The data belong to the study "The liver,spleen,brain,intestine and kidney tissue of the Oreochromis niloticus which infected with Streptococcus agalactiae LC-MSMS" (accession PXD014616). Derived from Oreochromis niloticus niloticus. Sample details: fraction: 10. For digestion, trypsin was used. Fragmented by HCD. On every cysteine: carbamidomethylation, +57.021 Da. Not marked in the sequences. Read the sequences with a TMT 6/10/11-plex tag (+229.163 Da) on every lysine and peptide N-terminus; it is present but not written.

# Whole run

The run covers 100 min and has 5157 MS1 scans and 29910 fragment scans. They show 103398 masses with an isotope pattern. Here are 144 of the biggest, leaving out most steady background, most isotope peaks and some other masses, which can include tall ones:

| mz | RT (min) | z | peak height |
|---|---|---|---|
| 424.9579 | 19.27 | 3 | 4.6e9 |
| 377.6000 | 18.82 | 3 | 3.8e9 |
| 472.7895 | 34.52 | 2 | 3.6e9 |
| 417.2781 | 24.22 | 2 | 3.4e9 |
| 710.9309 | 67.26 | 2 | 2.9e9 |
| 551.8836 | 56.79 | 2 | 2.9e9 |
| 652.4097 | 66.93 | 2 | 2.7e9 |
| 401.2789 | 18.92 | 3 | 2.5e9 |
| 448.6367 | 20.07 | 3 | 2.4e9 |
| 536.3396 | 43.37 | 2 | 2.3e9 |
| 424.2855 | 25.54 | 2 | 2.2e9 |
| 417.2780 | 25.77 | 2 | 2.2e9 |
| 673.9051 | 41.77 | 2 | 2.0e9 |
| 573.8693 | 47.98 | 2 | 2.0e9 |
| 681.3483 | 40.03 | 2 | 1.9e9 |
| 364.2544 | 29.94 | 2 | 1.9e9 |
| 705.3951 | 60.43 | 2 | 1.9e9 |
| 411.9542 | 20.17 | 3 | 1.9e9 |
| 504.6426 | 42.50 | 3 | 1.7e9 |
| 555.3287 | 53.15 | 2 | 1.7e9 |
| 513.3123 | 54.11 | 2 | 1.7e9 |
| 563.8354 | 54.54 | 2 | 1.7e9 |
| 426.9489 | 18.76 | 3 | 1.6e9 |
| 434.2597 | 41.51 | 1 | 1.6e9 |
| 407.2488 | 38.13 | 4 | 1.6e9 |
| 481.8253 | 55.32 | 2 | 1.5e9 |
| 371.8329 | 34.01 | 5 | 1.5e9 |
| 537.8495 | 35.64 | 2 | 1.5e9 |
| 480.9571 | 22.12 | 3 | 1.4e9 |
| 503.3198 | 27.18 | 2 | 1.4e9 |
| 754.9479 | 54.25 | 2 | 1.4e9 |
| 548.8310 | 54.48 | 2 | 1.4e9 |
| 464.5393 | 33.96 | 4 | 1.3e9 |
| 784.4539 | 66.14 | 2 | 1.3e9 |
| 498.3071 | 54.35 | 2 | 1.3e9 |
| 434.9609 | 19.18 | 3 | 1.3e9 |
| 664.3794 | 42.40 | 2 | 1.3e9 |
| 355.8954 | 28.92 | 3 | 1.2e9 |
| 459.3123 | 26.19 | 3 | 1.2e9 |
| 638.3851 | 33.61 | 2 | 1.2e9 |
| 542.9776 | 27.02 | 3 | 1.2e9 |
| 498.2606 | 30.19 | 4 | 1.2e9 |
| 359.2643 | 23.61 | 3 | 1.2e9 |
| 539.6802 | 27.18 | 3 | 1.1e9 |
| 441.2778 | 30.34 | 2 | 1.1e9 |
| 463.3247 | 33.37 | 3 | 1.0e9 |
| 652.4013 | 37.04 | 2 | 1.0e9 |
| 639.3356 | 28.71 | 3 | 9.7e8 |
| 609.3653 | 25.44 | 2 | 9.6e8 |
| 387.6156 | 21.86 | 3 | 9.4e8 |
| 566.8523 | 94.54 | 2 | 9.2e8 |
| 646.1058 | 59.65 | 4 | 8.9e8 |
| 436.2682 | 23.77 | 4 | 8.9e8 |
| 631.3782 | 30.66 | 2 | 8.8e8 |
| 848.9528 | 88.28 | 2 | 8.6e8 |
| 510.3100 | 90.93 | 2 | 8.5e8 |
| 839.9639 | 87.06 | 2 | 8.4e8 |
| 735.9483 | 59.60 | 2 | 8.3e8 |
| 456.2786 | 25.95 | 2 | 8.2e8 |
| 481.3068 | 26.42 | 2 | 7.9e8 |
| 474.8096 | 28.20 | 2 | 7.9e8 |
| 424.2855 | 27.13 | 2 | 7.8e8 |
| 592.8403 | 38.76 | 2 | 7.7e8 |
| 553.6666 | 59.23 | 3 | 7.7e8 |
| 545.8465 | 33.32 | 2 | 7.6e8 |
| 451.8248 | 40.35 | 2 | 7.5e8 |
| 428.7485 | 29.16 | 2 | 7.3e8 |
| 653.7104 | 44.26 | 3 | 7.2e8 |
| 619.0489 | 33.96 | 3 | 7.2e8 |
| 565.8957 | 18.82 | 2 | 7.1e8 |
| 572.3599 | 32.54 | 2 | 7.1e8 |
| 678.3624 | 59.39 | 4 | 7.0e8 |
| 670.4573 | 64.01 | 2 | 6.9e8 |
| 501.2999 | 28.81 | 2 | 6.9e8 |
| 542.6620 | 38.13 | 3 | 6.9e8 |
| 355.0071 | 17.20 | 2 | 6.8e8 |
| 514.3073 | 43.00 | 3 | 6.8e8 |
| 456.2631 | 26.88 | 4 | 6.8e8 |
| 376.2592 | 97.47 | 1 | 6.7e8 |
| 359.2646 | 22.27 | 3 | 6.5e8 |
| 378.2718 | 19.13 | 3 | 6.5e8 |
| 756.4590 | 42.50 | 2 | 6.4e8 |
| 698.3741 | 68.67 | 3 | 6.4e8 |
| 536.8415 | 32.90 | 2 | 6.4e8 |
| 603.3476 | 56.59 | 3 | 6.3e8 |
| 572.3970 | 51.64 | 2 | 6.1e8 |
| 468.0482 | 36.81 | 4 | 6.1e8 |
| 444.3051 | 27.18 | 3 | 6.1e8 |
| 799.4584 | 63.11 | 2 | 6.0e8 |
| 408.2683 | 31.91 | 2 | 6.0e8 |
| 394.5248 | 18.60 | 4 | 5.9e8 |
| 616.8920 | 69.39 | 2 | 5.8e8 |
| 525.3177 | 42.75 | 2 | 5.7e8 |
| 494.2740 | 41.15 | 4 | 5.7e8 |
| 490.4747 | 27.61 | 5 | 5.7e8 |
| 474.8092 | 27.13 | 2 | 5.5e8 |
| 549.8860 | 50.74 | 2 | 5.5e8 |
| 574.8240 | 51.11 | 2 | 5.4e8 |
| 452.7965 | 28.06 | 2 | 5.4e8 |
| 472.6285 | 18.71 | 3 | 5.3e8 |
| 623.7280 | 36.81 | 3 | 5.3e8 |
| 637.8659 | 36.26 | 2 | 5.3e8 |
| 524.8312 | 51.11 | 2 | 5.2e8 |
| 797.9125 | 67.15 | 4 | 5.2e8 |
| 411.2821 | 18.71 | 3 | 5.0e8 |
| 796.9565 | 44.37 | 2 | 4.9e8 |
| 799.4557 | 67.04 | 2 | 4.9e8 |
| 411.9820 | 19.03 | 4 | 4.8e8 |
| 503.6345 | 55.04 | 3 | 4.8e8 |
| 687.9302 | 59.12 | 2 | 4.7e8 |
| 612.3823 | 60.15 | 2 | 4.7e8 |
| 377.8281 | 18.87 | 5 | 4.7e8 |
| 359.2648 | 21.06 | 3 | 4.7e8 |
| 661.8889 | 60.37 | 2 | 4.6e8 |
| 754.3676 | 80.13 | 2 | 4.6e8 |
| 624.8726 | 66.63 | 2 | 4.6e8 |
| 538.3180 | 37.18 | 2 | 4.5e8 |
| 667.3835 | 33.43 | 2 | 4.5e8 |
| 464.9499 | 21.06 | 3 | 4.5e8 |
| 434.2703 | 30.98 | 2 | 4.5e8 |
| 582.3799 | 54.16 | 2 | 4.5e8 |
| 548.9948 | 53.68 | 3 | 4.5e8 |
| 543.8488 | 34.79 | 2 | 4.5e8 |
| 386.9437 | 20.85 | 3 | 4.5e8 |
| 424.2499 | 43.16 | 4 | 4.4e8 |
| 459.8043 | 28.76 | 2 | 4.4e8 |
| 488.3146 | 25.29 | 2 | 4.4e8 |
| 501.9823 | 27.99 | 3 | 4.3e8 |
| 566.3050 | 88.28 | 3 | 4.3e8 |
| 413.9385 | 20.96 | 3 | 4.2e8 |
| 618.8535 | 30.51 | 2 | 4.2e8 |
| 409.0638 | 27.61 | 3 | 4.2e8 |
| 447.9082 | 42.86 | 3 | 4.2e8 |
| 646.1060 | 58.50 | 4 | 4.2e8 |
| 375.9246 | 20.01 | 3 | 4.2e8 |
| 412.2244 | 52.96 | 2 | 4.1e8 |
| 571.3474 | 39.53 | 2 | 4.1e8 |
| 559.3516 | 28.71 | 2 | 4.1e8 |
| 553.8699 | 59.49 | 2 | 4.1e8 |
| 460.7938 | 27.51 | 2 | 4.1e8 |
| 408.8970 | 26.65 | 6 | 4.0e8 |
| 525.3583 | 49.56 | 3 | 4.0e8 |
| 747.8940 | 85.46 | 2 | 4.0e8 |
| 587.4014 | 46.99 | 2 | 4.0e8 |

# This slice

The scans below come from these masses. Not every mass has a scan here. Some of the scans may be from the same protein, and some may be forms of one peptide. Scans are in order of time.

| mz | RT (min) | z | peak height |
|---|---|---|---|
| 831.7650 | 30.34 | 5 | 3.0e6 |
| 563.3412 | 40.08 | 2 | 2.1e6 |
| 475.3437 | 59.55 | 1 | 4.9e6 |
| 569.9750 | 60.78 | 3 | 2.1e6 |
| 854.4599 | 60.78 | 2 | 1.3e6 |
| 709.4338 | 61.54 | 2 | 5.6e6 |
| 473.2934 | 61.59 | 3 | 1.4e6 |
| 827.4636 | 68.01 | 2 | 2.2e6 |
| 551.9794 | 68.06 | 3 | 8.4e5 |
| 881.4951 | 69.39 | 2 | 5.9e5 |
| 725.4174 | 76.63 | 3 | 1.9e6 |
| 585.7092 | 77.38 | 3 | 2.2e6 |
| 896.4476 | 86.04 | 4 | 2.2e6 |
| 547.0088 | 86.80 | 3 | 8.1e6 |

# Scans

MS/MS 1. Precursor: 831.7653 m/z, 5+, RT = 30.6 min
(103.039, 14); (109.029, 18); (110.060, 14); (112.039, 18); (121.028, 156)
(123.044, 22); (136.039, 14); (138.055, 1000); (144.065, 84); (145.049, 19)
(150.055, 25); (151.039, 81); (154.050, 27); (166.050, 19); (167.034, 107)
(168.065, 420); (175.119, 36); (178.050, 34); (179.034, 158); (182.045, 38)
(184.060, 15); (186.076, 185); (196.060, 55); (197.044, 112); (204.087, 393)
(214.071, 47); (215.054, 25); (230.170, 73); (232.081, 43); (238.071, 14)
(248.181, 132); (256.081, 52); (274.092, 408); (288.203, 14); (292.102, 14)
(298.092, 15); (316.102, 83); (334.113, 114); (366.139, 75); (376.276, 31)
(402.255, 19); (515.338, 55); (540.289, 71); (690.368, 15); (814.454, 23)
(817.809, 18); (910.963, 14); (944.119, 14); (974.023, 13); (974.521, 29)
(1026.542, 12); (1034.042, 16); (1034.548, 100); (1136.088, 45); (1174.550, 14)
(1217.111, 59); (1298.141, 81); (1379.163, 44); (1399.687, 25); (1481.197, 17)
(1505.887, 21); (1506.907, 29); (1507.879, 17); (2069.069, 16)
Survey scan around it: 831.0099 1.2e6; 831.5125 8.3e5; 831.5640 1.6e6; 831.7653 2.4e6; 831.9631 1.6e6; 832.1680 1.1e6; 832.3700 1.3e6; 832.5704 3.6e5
Peak annotations: nothing assigned
Candidate: none found

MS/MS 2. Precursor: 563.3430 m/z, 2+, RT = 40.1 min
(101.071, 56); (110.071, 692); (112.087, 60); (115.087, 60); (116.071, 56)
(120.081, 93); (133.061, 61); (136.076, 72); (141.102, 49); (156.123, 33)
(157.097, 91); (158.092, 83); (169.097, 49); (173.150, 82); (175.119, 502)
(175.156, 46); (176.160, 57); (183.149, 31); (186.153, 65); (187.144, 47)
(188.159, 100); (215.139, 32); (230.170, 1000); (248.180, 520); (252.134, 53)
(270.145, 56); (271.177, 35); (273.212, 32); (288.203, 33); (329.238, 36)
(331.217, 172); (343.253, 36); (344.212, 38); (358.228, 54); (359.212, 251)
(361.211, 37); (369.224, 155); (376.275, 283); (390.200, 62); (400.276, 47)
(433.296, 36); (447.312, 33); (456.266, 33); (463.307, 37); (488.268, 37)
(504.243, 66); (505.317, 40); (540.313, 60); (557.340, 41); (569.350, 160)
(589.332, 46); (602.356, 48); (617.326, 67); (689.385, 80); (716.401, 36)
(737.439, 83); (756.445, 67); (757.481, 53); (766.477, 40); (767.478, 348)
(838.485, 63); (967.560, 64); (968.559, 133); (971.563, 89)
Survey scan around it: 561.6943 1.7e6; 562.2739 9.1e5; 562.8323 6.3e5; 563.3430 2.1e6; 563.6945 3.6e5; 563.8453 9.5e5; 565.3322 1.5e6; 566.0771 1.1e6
Peak annotations: 175.119: y1; 288.203: y2; 557.340: y5; 767.478: y7; 359.212: b1; 456.266: b2; 569.350: b3; 737.439: b5; 838.485: b6; 158.092: y1-17; 271.177: y2-17; 540.313: y5-17; 331.217: a1; 252.134: PAT-18 internal; 270.145: PAT internal; 112.087: Imm-R-17; 230.170: tag ion
Candidate: EPLPATIR
Match probability: 85%
Protein: tRNA (cytosine(34)-C(5))-methyltransferase (NSUN2, I3JLN5)

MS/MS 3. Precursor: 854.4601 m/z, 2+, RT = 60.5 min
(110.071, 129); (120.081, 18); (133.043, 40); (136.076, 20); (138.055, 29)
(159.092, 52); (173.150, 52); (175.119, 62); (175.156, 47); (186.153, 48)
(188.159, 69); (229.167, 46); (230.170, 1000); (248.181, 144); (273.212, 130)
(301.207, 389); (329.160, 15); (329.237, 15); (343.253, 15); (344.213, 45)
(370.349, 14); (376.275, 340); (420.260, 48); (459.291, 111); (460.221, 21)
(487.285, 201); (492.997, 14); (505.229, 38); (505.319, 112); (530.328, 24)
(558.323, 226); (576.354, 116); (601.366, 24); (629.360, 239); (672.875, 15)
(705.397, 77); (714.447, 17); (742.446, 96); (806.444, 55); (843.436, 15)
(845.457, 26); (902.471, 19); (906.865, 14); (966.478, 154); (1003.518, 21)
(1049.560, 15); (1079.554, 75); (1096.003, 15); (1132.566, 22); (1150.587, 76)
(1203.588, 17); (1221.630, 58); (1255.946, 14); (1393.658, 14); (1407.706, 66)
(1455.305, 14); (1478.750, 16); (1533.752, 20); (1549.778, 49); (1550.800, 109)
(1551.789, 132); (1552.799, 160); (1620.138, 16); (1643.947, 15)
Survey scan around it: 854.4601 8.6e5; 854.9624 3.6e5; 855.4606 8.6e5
Peak annotations: 376.275: y1; 505.319: y2; 576.354: y3; 705.397: y4; 806.444: y5; 966.478: y6; 1079.554: y7; 1150.587: y8; 1221.630: y9; 1407.706: y10; 301.207: b1; 487.285: b2; 558.323: b3; 629.360: b4; 742.446: b5; 902.471: b6; 1003.518: b7; 1132.566: b8; 1203.588: b9; 273.212: a1; 459.291: a2; 530.328: a3; 601.366: a4; 714.447: a5; 845.457: prec-18(2+); 329.160: WAA internal; 133.043: Imm-C(cam); 159.092: Imm-W; 230.170: tag ion
Candidate: AWAALCTEAEK
Match probability: 99%
Protein: Protein kinase C and casein kinase substrate in neurons 2 (PACSIN2, I3JZP6)

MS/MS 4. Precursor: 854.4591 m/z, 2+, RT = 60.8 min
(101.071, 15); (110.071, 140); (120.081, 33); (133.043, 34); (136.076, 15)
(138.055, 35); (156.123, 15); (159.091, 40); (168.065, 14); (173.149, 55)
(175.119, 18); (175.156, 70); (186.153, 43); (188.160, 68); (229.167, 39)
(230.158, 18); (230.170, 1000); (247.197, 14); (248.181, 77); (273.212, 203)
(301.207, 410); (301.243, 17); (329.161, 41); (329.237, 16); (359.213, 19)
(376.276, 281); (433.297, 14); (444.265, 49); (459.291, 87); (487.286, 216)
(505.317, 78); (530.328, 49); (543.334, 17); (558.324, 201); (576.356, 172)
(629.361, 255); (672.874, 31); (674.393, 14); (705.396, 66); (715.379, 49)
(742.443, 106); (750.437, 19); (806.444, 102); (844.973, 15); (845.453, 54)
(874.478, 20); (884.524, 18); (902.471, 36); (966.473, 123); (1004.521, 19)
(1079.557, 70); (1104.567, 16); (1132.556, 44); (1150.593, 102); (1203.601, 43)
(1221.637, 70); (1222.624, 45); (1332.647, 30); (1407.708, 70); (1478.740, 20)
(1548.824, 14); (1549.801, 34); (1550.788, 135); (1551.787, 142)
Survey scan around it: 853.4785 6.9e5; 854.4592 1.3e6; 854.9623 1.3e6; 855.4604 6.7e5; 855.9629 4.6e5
Same precursor as scan 3 and at about the same time. The peaks in common include that scan's y3, y4, y5, y6, y7, y8, y9 and y10.
Peak annotations: 376.276: y1; 505.317: y2; 576.356: y3; 705.396: y4; 806.444: y5; 966.473: y6; 1079.557: y7; 1150.593: y8; 1221.637: y9; 1407.708: y10; 301.207: b1; 487.286: b2; 558.324: b3; 629.361: b4; 742.443: b5; 902.471: b6; 1132.556: b8; 1203.601: b9; 1332.647: b10; 273.212: a1; 459.291: a2; 530.328: a3; 874.478: a6; 1104.567: a8; 845.453: prec-18(2+); 329.161: WAA internal; 133.043: Imm-C(cam); 159.091: Imm-W; 230.170: tag ion
Candidate: AWAALCTEAEK
Match probability: 99%
Protein: Protein kinase C and casein kinase substrate in neurons 2 (PACSIN2, I3JZP6)

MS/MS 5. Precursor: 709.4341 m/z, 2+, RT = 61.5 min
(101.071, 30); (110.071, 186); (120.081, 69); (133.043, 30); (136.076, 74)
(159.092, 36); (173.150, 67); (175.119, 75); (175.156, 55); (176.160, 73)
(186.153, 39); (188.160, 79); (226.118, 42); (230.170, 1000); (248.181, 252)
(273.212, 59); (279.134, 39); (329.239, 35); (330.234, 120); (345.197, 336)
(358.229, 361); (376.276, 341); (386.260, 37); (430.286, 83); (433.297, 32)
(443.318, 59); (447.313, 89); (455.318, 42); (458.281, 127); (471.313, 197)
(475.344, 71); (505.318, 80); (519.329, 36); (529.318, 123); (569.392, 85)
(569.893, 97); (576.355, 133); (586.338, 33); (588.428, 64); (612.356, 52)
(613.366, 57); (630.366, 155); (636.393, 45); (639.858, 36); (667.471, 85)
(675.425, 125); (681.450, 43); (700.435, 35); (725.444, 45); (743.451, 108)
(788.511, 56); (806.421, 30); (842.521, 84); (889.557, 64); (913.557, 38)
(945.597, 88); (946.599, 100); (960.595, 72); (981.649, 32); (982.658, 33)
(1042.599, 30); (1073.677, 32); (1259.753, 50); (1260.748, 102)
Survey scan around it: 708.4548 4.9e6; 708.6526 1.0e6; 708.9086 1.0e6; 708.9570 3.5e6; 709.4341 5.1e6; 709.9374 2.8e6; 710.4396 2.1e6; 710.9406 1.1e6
Peak annotations: 376.276: y1; 505.318: y2; 576.355: y3; 675.425: y4; 788.511: y5; 889.557: y6; 960.595: y7; 1073.677: y8; 345.197: b1; 458.281: b2; 529.318: b3; 630.366: b4; 743.451: b5; 842.521: b6; 913.557: b7; 1042.599: b8; 612.356: b4-18; 725.444: b5-18; 430.286: a2; 700.435: prec-18(2+); 230.170: tag ion
Candidate: DIATIVAEK
Match probability: 99%
Protein: Ribosome maturation protein SBDS (SBDS, A0A669D4P8)

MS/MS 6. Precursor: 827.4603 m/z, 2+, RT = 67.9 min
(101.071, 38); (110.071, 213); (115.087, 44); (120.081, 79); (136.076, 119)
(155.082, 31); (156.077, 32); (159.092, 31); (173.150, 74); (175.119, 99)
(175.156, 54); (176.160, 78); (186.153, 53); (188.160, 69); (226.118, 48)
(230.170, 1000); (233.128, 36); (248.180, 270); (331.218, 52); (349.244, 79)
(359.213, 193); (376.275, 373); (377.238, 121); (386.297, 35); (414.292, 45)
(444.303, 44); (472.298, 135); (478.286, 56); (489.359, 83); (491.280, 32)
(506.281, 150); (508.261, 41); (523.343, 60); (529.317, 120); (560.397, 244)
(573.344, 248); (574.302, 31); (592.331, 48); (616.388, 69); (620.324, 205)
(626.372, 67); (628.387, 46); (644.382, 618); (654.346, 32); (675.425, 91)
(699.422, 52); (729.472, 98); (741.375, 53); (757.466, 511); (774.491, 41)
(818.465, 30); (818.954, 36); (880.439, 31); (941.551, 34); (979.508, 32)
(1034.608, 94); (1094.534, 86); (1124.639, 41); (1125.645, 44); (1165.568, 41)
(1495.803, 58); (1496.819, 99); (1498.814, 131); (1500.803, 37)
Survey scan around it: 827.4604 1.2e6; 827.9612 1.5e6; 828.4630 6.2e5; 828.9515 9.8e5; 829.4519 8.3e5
Peak annotations: 376.275: y1; 489.359: y2; 560.397: y3; 675.425: y4; 774.491: y5; 1034.608: y7; 377.238: b1; 506.281: b2; 620.324: b3; 880.439: b5; 979.508: b6; 1094.534: b7; 1165.568: b8; 757.466: y5-17; 349.244: a1; 478.286: a2; 592.331: a3; 818.465: prec-18(2+); 818.954: prec-17(2+); 120.081: Imm-F; 136.076: Imm-Y; 230.170: tag ion
Candidate: FENPYVDAIK
Match probability: 90%
Protein: Guanine nucleotide-binding protein subunit alpha (LOC100697949, I3KCC9)

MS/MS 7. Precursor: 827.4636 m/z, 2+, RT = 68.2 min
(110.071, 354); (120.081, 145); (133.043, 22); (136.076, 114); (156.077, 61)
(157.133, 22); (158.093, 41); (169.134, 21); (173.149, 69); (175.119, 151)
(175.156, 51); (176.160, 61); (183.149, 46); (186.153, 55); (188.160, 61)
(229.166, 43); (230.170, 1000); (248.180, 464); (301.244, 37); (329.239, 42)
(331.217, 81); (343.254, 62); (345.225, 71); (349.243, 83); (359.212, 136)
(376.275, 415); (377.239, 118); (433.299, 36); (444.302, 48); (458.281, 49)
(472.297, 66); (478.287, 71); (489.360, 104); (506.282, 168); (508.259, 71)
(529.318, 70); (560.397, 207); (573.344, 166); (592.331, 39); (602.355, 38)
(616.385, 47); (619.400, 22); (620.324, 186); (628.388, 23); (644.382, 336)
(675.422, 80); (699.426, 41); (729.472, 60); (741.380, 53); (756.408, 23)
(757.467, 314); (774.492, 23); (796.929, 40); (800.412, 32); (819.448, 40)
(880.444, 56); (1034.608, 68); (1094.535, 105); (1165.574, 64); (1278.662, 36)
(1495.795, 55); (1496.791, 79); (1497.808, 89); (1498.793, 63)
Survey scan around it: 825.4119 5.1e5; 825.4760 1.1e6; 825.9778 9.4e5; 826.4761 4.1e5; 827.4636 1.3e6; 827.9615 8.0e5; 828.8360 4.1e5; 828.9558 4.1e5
Same precursor as scan 6 and at about the same time. The peaks in common include that scan's b7, b8, y1, y2, y3, y4, y5 and y7.
Peak annotations: 376.275: y1; 489.360: y2; 560.397: y3; 675.422: y4; 774.492: y5; 1034.608: y7; 377.239: b1; 506.282: b2; 620.324: b3; 880.444: b5; 1094.535: b7; 1165.574: b8; 1278.662: b9; 757.467: y5-17; 349.243: a1; 478.287: a2; 592.331: a3; 120.081: Imm-F; 136.076: Imm-Y; 230.170: tag ion
Candidate: FENPYVDAIK
Match probability: 99%
Protein: Guanine nucleotide-binding protein subunit alpha (LOC100697949, I3KCC9)

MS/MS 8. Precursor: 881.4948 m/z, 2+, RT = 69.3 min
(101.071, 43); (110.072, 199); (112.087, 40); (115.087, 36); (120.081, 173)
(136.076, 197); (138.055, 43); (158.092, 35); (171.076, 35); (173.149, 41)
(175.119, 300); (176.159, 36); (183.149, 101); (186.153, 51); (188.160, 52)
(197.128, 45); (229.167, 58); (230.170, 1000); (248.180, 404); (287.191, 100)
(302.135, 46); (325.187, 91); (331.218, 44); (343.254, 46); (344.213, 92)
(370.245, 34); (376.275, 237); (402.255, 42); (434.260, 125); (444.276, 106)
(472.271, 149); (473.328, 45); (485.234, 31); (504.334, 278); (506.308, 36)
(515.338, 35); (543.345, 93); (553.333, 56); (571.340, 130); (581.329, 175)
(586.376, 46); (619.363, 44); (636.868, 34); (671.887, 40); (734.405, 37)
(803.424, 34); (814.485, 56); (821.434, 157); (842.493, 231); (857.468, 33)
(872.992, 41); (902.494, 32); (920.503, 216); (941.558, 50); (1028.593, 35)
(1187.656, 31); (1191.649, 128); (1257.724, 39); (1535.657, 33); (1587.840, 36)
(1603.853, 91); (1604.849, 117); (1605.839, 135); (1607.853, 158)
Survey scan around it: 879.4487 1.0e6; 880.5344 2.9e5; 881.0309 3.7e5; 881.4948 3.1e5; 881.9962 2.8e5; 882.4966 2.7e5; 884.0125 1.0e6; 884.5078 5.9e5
Peak annotations: 175.119: y1; 842.493: y8; 941.558: y9; 1028.593: y10; 1191.649: y11; 287.191: b1; 344.213: b2; 472.271: b3; 571.340: b4; 734.405: b5; 821.434: b6; 920.503: b7; 1187.656: b10; 158.092: y1-17; 370.245: y3-17; 553.333: b4-18; 803.424: b6-18; 902.494: b7-18; 444.276: a3; 543.345: a4; 325.187: PIGG internal; 101.071: Imm-Q; 112.087: Imm-R-17; 136.076: Imm-Y; 230.170: tag ion
Candidate: GGQVYSVPIGGMLVR
Match probability: 99%
Protein: Proteasome subunit beta (PSMB6, I3JA60)

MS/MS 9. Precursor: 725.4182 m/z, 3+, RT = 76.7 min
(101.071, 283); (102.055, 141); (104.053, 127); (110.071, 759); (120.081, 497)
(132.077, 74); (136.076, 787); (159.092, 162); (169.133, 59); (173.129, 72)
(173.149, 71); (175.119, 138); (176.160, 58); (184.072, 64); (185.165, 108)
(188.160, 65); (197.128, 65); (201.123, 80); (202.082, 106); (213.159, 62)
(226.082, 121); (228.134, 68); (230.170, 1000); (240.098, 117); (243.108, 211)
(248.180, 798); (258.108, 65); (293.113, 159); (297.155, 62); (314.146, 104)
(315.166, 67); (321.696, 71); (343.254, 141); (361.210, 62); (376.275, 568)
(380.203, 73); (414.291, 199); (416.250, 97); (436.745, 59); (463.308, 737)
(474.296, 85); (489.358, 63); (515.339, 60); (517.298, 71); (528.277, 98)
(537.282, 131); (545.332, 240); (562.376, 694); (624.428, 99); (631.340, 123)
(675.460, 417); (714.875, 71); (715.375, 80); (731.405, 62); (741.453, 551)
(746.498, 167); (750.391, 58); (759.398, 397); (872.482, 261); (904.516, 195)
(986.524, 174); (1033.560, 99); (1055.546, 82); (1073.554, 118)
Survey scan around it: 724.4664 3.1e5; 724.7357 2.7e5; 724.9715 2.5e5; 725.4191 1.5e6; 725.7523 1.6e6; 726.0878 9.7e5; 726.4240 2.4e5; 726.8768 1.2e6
Peak annotations: 376.275: y1; 463.308: y2; 562.376: y3; 675.460: y4; 746.498: y5; 416.250: b1; 517.298: b2; 631.340: b3; 759.398: b4; 872.482: b5; 986.524: b6; 1073.554: b7; 1055.546: b7-18; 731.405: a4; 297.155: LNS-18 internal; 314.146: NQA internal; 315.166: LNS internal; 101.071: Imm-Q; 159.092: Imm-W; 230.170: tag ion
Candidate: WTNQLNSLNQAIVSK
Match probability: 99%
Protein: COP9 signalosome complex subunit 2 (COPS2, I3K6N0)

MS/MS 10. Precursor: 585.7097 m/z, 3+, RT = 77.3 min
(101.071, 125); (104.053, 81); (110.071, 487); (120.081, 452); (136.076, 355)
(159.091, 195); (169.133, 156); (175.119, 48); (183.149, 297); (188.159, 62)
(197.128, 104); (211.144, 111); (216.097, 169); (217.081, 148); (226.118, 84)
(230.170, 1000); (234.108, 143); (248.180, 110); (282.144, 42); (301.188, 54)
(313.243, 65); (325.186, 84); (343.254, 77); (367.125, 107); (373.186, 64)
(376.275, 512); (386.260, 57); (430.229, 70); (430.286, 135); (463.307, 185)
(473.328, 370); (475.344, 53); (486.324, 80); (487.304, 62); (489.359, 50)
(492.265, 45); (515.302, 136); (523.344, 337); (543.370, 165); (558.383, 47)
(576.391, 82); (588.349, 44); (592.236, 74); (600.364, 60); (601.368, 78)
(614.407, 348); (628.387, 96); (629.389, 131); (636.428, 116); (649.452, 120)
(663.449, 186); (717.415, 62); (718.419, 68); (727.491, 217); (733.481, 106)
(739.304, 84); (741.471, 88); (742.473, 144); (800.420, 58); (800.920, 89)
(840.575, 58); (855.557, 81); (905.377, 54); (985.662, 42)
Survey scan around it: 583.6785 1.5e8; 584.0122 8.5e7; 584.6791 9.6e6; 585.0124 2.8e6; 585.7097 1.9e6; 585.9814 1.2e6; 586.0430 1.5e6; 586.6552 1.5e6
Peak annotations: 234.108: y2; 430.229: y4; 343.254: b1; 430.286: b2; 543.370: b3; 614.407: b4; 727.491: b5; 840.575: b6; 663.449: b8(2+); 216.097: y2-18; 217.081: y2-17; 101.071: Imm-Q; 230.170: tag ion
Candidate: LSLALLQKPVQS
Match probability: 95%
Protein: Transmembrane protein 14C (TMEM14C, I3KAZ6)

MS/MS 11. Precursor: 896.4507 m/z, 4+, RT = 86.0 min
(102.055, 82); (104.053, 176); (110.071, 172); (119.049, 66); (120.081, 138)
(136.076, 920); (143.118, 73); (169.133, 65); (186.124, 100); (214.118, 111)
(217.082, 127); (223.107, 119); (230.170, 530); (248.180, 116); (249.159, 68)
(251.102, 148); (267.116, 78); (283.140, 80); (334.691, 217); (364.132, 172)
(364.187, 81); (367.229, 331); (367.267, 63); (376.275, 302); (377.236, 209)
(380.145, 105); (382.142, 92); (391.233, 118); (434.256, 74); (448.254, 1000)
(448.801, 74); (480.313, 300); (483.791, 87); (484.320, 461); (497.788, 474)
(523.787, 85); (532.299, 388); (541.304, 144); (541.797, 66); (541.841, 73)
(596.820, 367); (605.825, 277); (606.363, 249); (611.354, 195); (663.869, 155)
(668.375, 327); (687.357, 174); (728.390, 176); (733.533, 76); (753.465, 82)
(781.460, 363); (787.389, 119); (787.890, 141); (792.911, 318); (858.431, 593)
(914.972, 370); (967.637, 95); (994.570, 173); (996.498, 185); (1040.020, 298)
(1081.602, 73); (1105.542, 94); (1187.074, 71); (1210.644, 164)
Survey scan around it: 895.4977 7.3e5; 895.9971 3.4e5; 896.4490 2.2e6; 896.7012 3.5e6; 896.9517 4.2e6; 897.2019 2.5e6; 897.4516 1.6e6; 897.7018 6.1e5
Peak annotations: 376.275: y1; 733.533: y2; 367.267: y2(2+); 448.801: y3(2+); 967.637: y4; 484.320: y4(2+); 663.869: y7(2+); 728.390: y8(2+); 792.911: y9(2+); 858.431: y10(2+); 914.972: y11(2+); 996.498: y12(2+); 1040.020: y13(2+); 1105.542: y14(2+); 1187.074: y15(2+); 367.229: b1; 480.313: b2; 611.354: b3; 668.375: b4; 334.691: b4(2+); 781.460: b5; 391.233: b5(2+); 448.254: b6(2+); 994.570: b7; 497.788: b7(2+); 1081.602: b8; 541.304: b8(2+); 1210.644: b9; 605.825: b9(2+); 687.357: b10(2+); 532.299: b8-18(2+); 596.820: b9-18(2+); 787.389: b12-18(2+); 753.465: a5; 186.124: NV-28 internal; 214.118: NV internal; 217.082: SE internal; 223.107: SY-28 internal; 251.102: SY internal; 364.132: YMS-18 internal; 364.187: SYL internal; 380.145: SEY internal; 382.142: YMS internal; 102.055: Imm-E; 104.053: Imm-M; 110.071: Imm-H; 136.076: Imm-Y; 230.170: tag ion; 787.890: b12-18(2+)+i
Candidate: HIMGINVSEYMSYLMEEDEDAYKK
Match probability: 99%
Protein: Large ribosomal subunit protein uL18 (RPL5, A0A669B7B8)

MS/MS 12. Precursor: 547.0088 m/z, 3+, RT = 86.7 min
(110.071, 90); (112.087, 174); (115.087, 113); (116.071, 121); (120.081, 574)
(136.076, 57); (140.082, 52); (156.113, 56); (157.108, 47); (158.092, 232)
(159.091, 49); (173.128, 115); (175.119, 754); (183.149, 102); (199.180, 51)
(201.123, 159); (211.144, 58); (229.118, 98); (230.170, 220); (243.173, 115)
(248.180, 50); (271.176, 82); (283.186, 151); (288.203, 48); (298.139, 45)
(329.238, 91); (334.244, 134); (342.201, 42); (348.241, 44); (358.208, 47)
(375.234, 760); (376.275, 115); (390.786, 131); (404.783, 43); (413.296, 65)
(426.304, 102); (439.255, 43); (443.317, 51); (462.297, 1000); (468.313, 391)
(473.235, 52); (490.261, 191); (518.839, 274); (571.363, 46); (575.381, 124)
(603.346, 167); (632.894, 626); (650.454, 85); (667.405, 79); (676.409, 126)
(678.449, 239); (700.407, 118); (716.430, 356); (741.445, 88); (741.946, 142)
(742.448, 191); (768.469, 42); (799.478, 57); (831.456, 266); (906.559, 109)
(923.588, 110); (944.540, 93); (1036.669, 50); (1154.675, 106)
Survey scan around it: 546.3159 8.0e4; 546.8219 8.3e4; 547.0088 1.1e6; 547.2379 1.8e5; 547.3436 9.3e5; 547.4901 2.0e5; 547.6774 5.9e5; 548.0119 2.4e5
Peak annotations: 175.119: y1; 288.203: y2; 375.234: y3; 490.261: y4; 603.346: y5; 716.430: y6; 831.456: y7; 944.540: y8; 1154.675: y10; 329.238: b1; 243.173: b2(2+); 348.241: b4(2+); 404.783: b5(2+); 923.588: b6; 462.297: b6(2+); 1036.669: b7; 518.839: b7(2+); 575.381: b8(2+); 632.894: b9(2+); 676.409: b10(2+); 157.108: y1-18; 158.092: y1-17; 271.176: y2-17; 358.208: y3-17; 473.235: y4-17; 468.313: b2-17; 283.186: b3-17(2+); 678.449: b4-17; 906.559: b6-17; 667.405: b10-18(2+); 173.128: SL-28 internal; 183.149: PL-28 internal; 201.123: SL internal; 211.144: PL internal; 229.118: ID internal; 342.201: LID internal; 439.255: PLID internal; 112.087: Imm-R-17; 230.170: tag ion
Candidate: VRPLIDLIDSLR
Match probability: 99%
Protein: Interferon-induced GTP-binding protein Mx (LOC112841624, I3KX14)

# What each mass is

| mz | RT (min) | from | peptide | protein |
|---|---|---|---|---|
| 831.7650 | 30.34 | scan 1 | unlabelled | - |
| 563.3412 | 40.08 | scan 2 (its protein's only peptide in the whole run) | EPLPATIR | NSUN2 (rests on one peptide) |
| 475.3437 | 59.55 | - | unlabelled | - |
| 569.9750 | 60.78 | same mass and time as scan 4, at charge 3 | AWAALCTEAEK | PACSIN2 |
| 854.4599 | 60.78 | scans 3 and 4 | AWAALCTEAEK | PACSIN2 |
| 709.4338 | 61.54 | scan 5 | DIATIVAEK | SBDS |
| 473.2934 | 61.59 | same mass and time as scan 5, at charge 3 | DIATIVAEK | SBDS |
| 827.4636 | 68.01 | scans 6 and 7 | FENPYVDAIK | Guanine nucleotide-binding protein subunit alpha (I3KCC9) |
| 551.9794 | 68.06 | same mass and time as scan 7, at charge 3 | FENPYVDAIK | Guanine nucleotide-binding protein subunit alpha (I3KCC9) |
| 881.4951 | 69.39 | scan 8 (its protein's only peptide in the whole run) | GGQVYSVPIGGMLVR | PSMB6 (rests on one peptide) |
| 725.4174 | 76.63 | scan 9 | WTNQLNSLNQAIVSK | COPS2 |
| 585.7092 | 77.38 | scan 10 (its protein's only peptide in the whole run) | LSLALLQKPVQS | TMEM14C (rests on one peptide) |
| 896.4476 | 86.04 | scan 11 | HIMGINVSEYMSYLMEEDEDAYKK | RPL5 |
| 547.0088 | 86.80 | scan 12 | VRPLIDLIDSLR | Interferon-induced GTP-binding protein Mx (I3KX14) |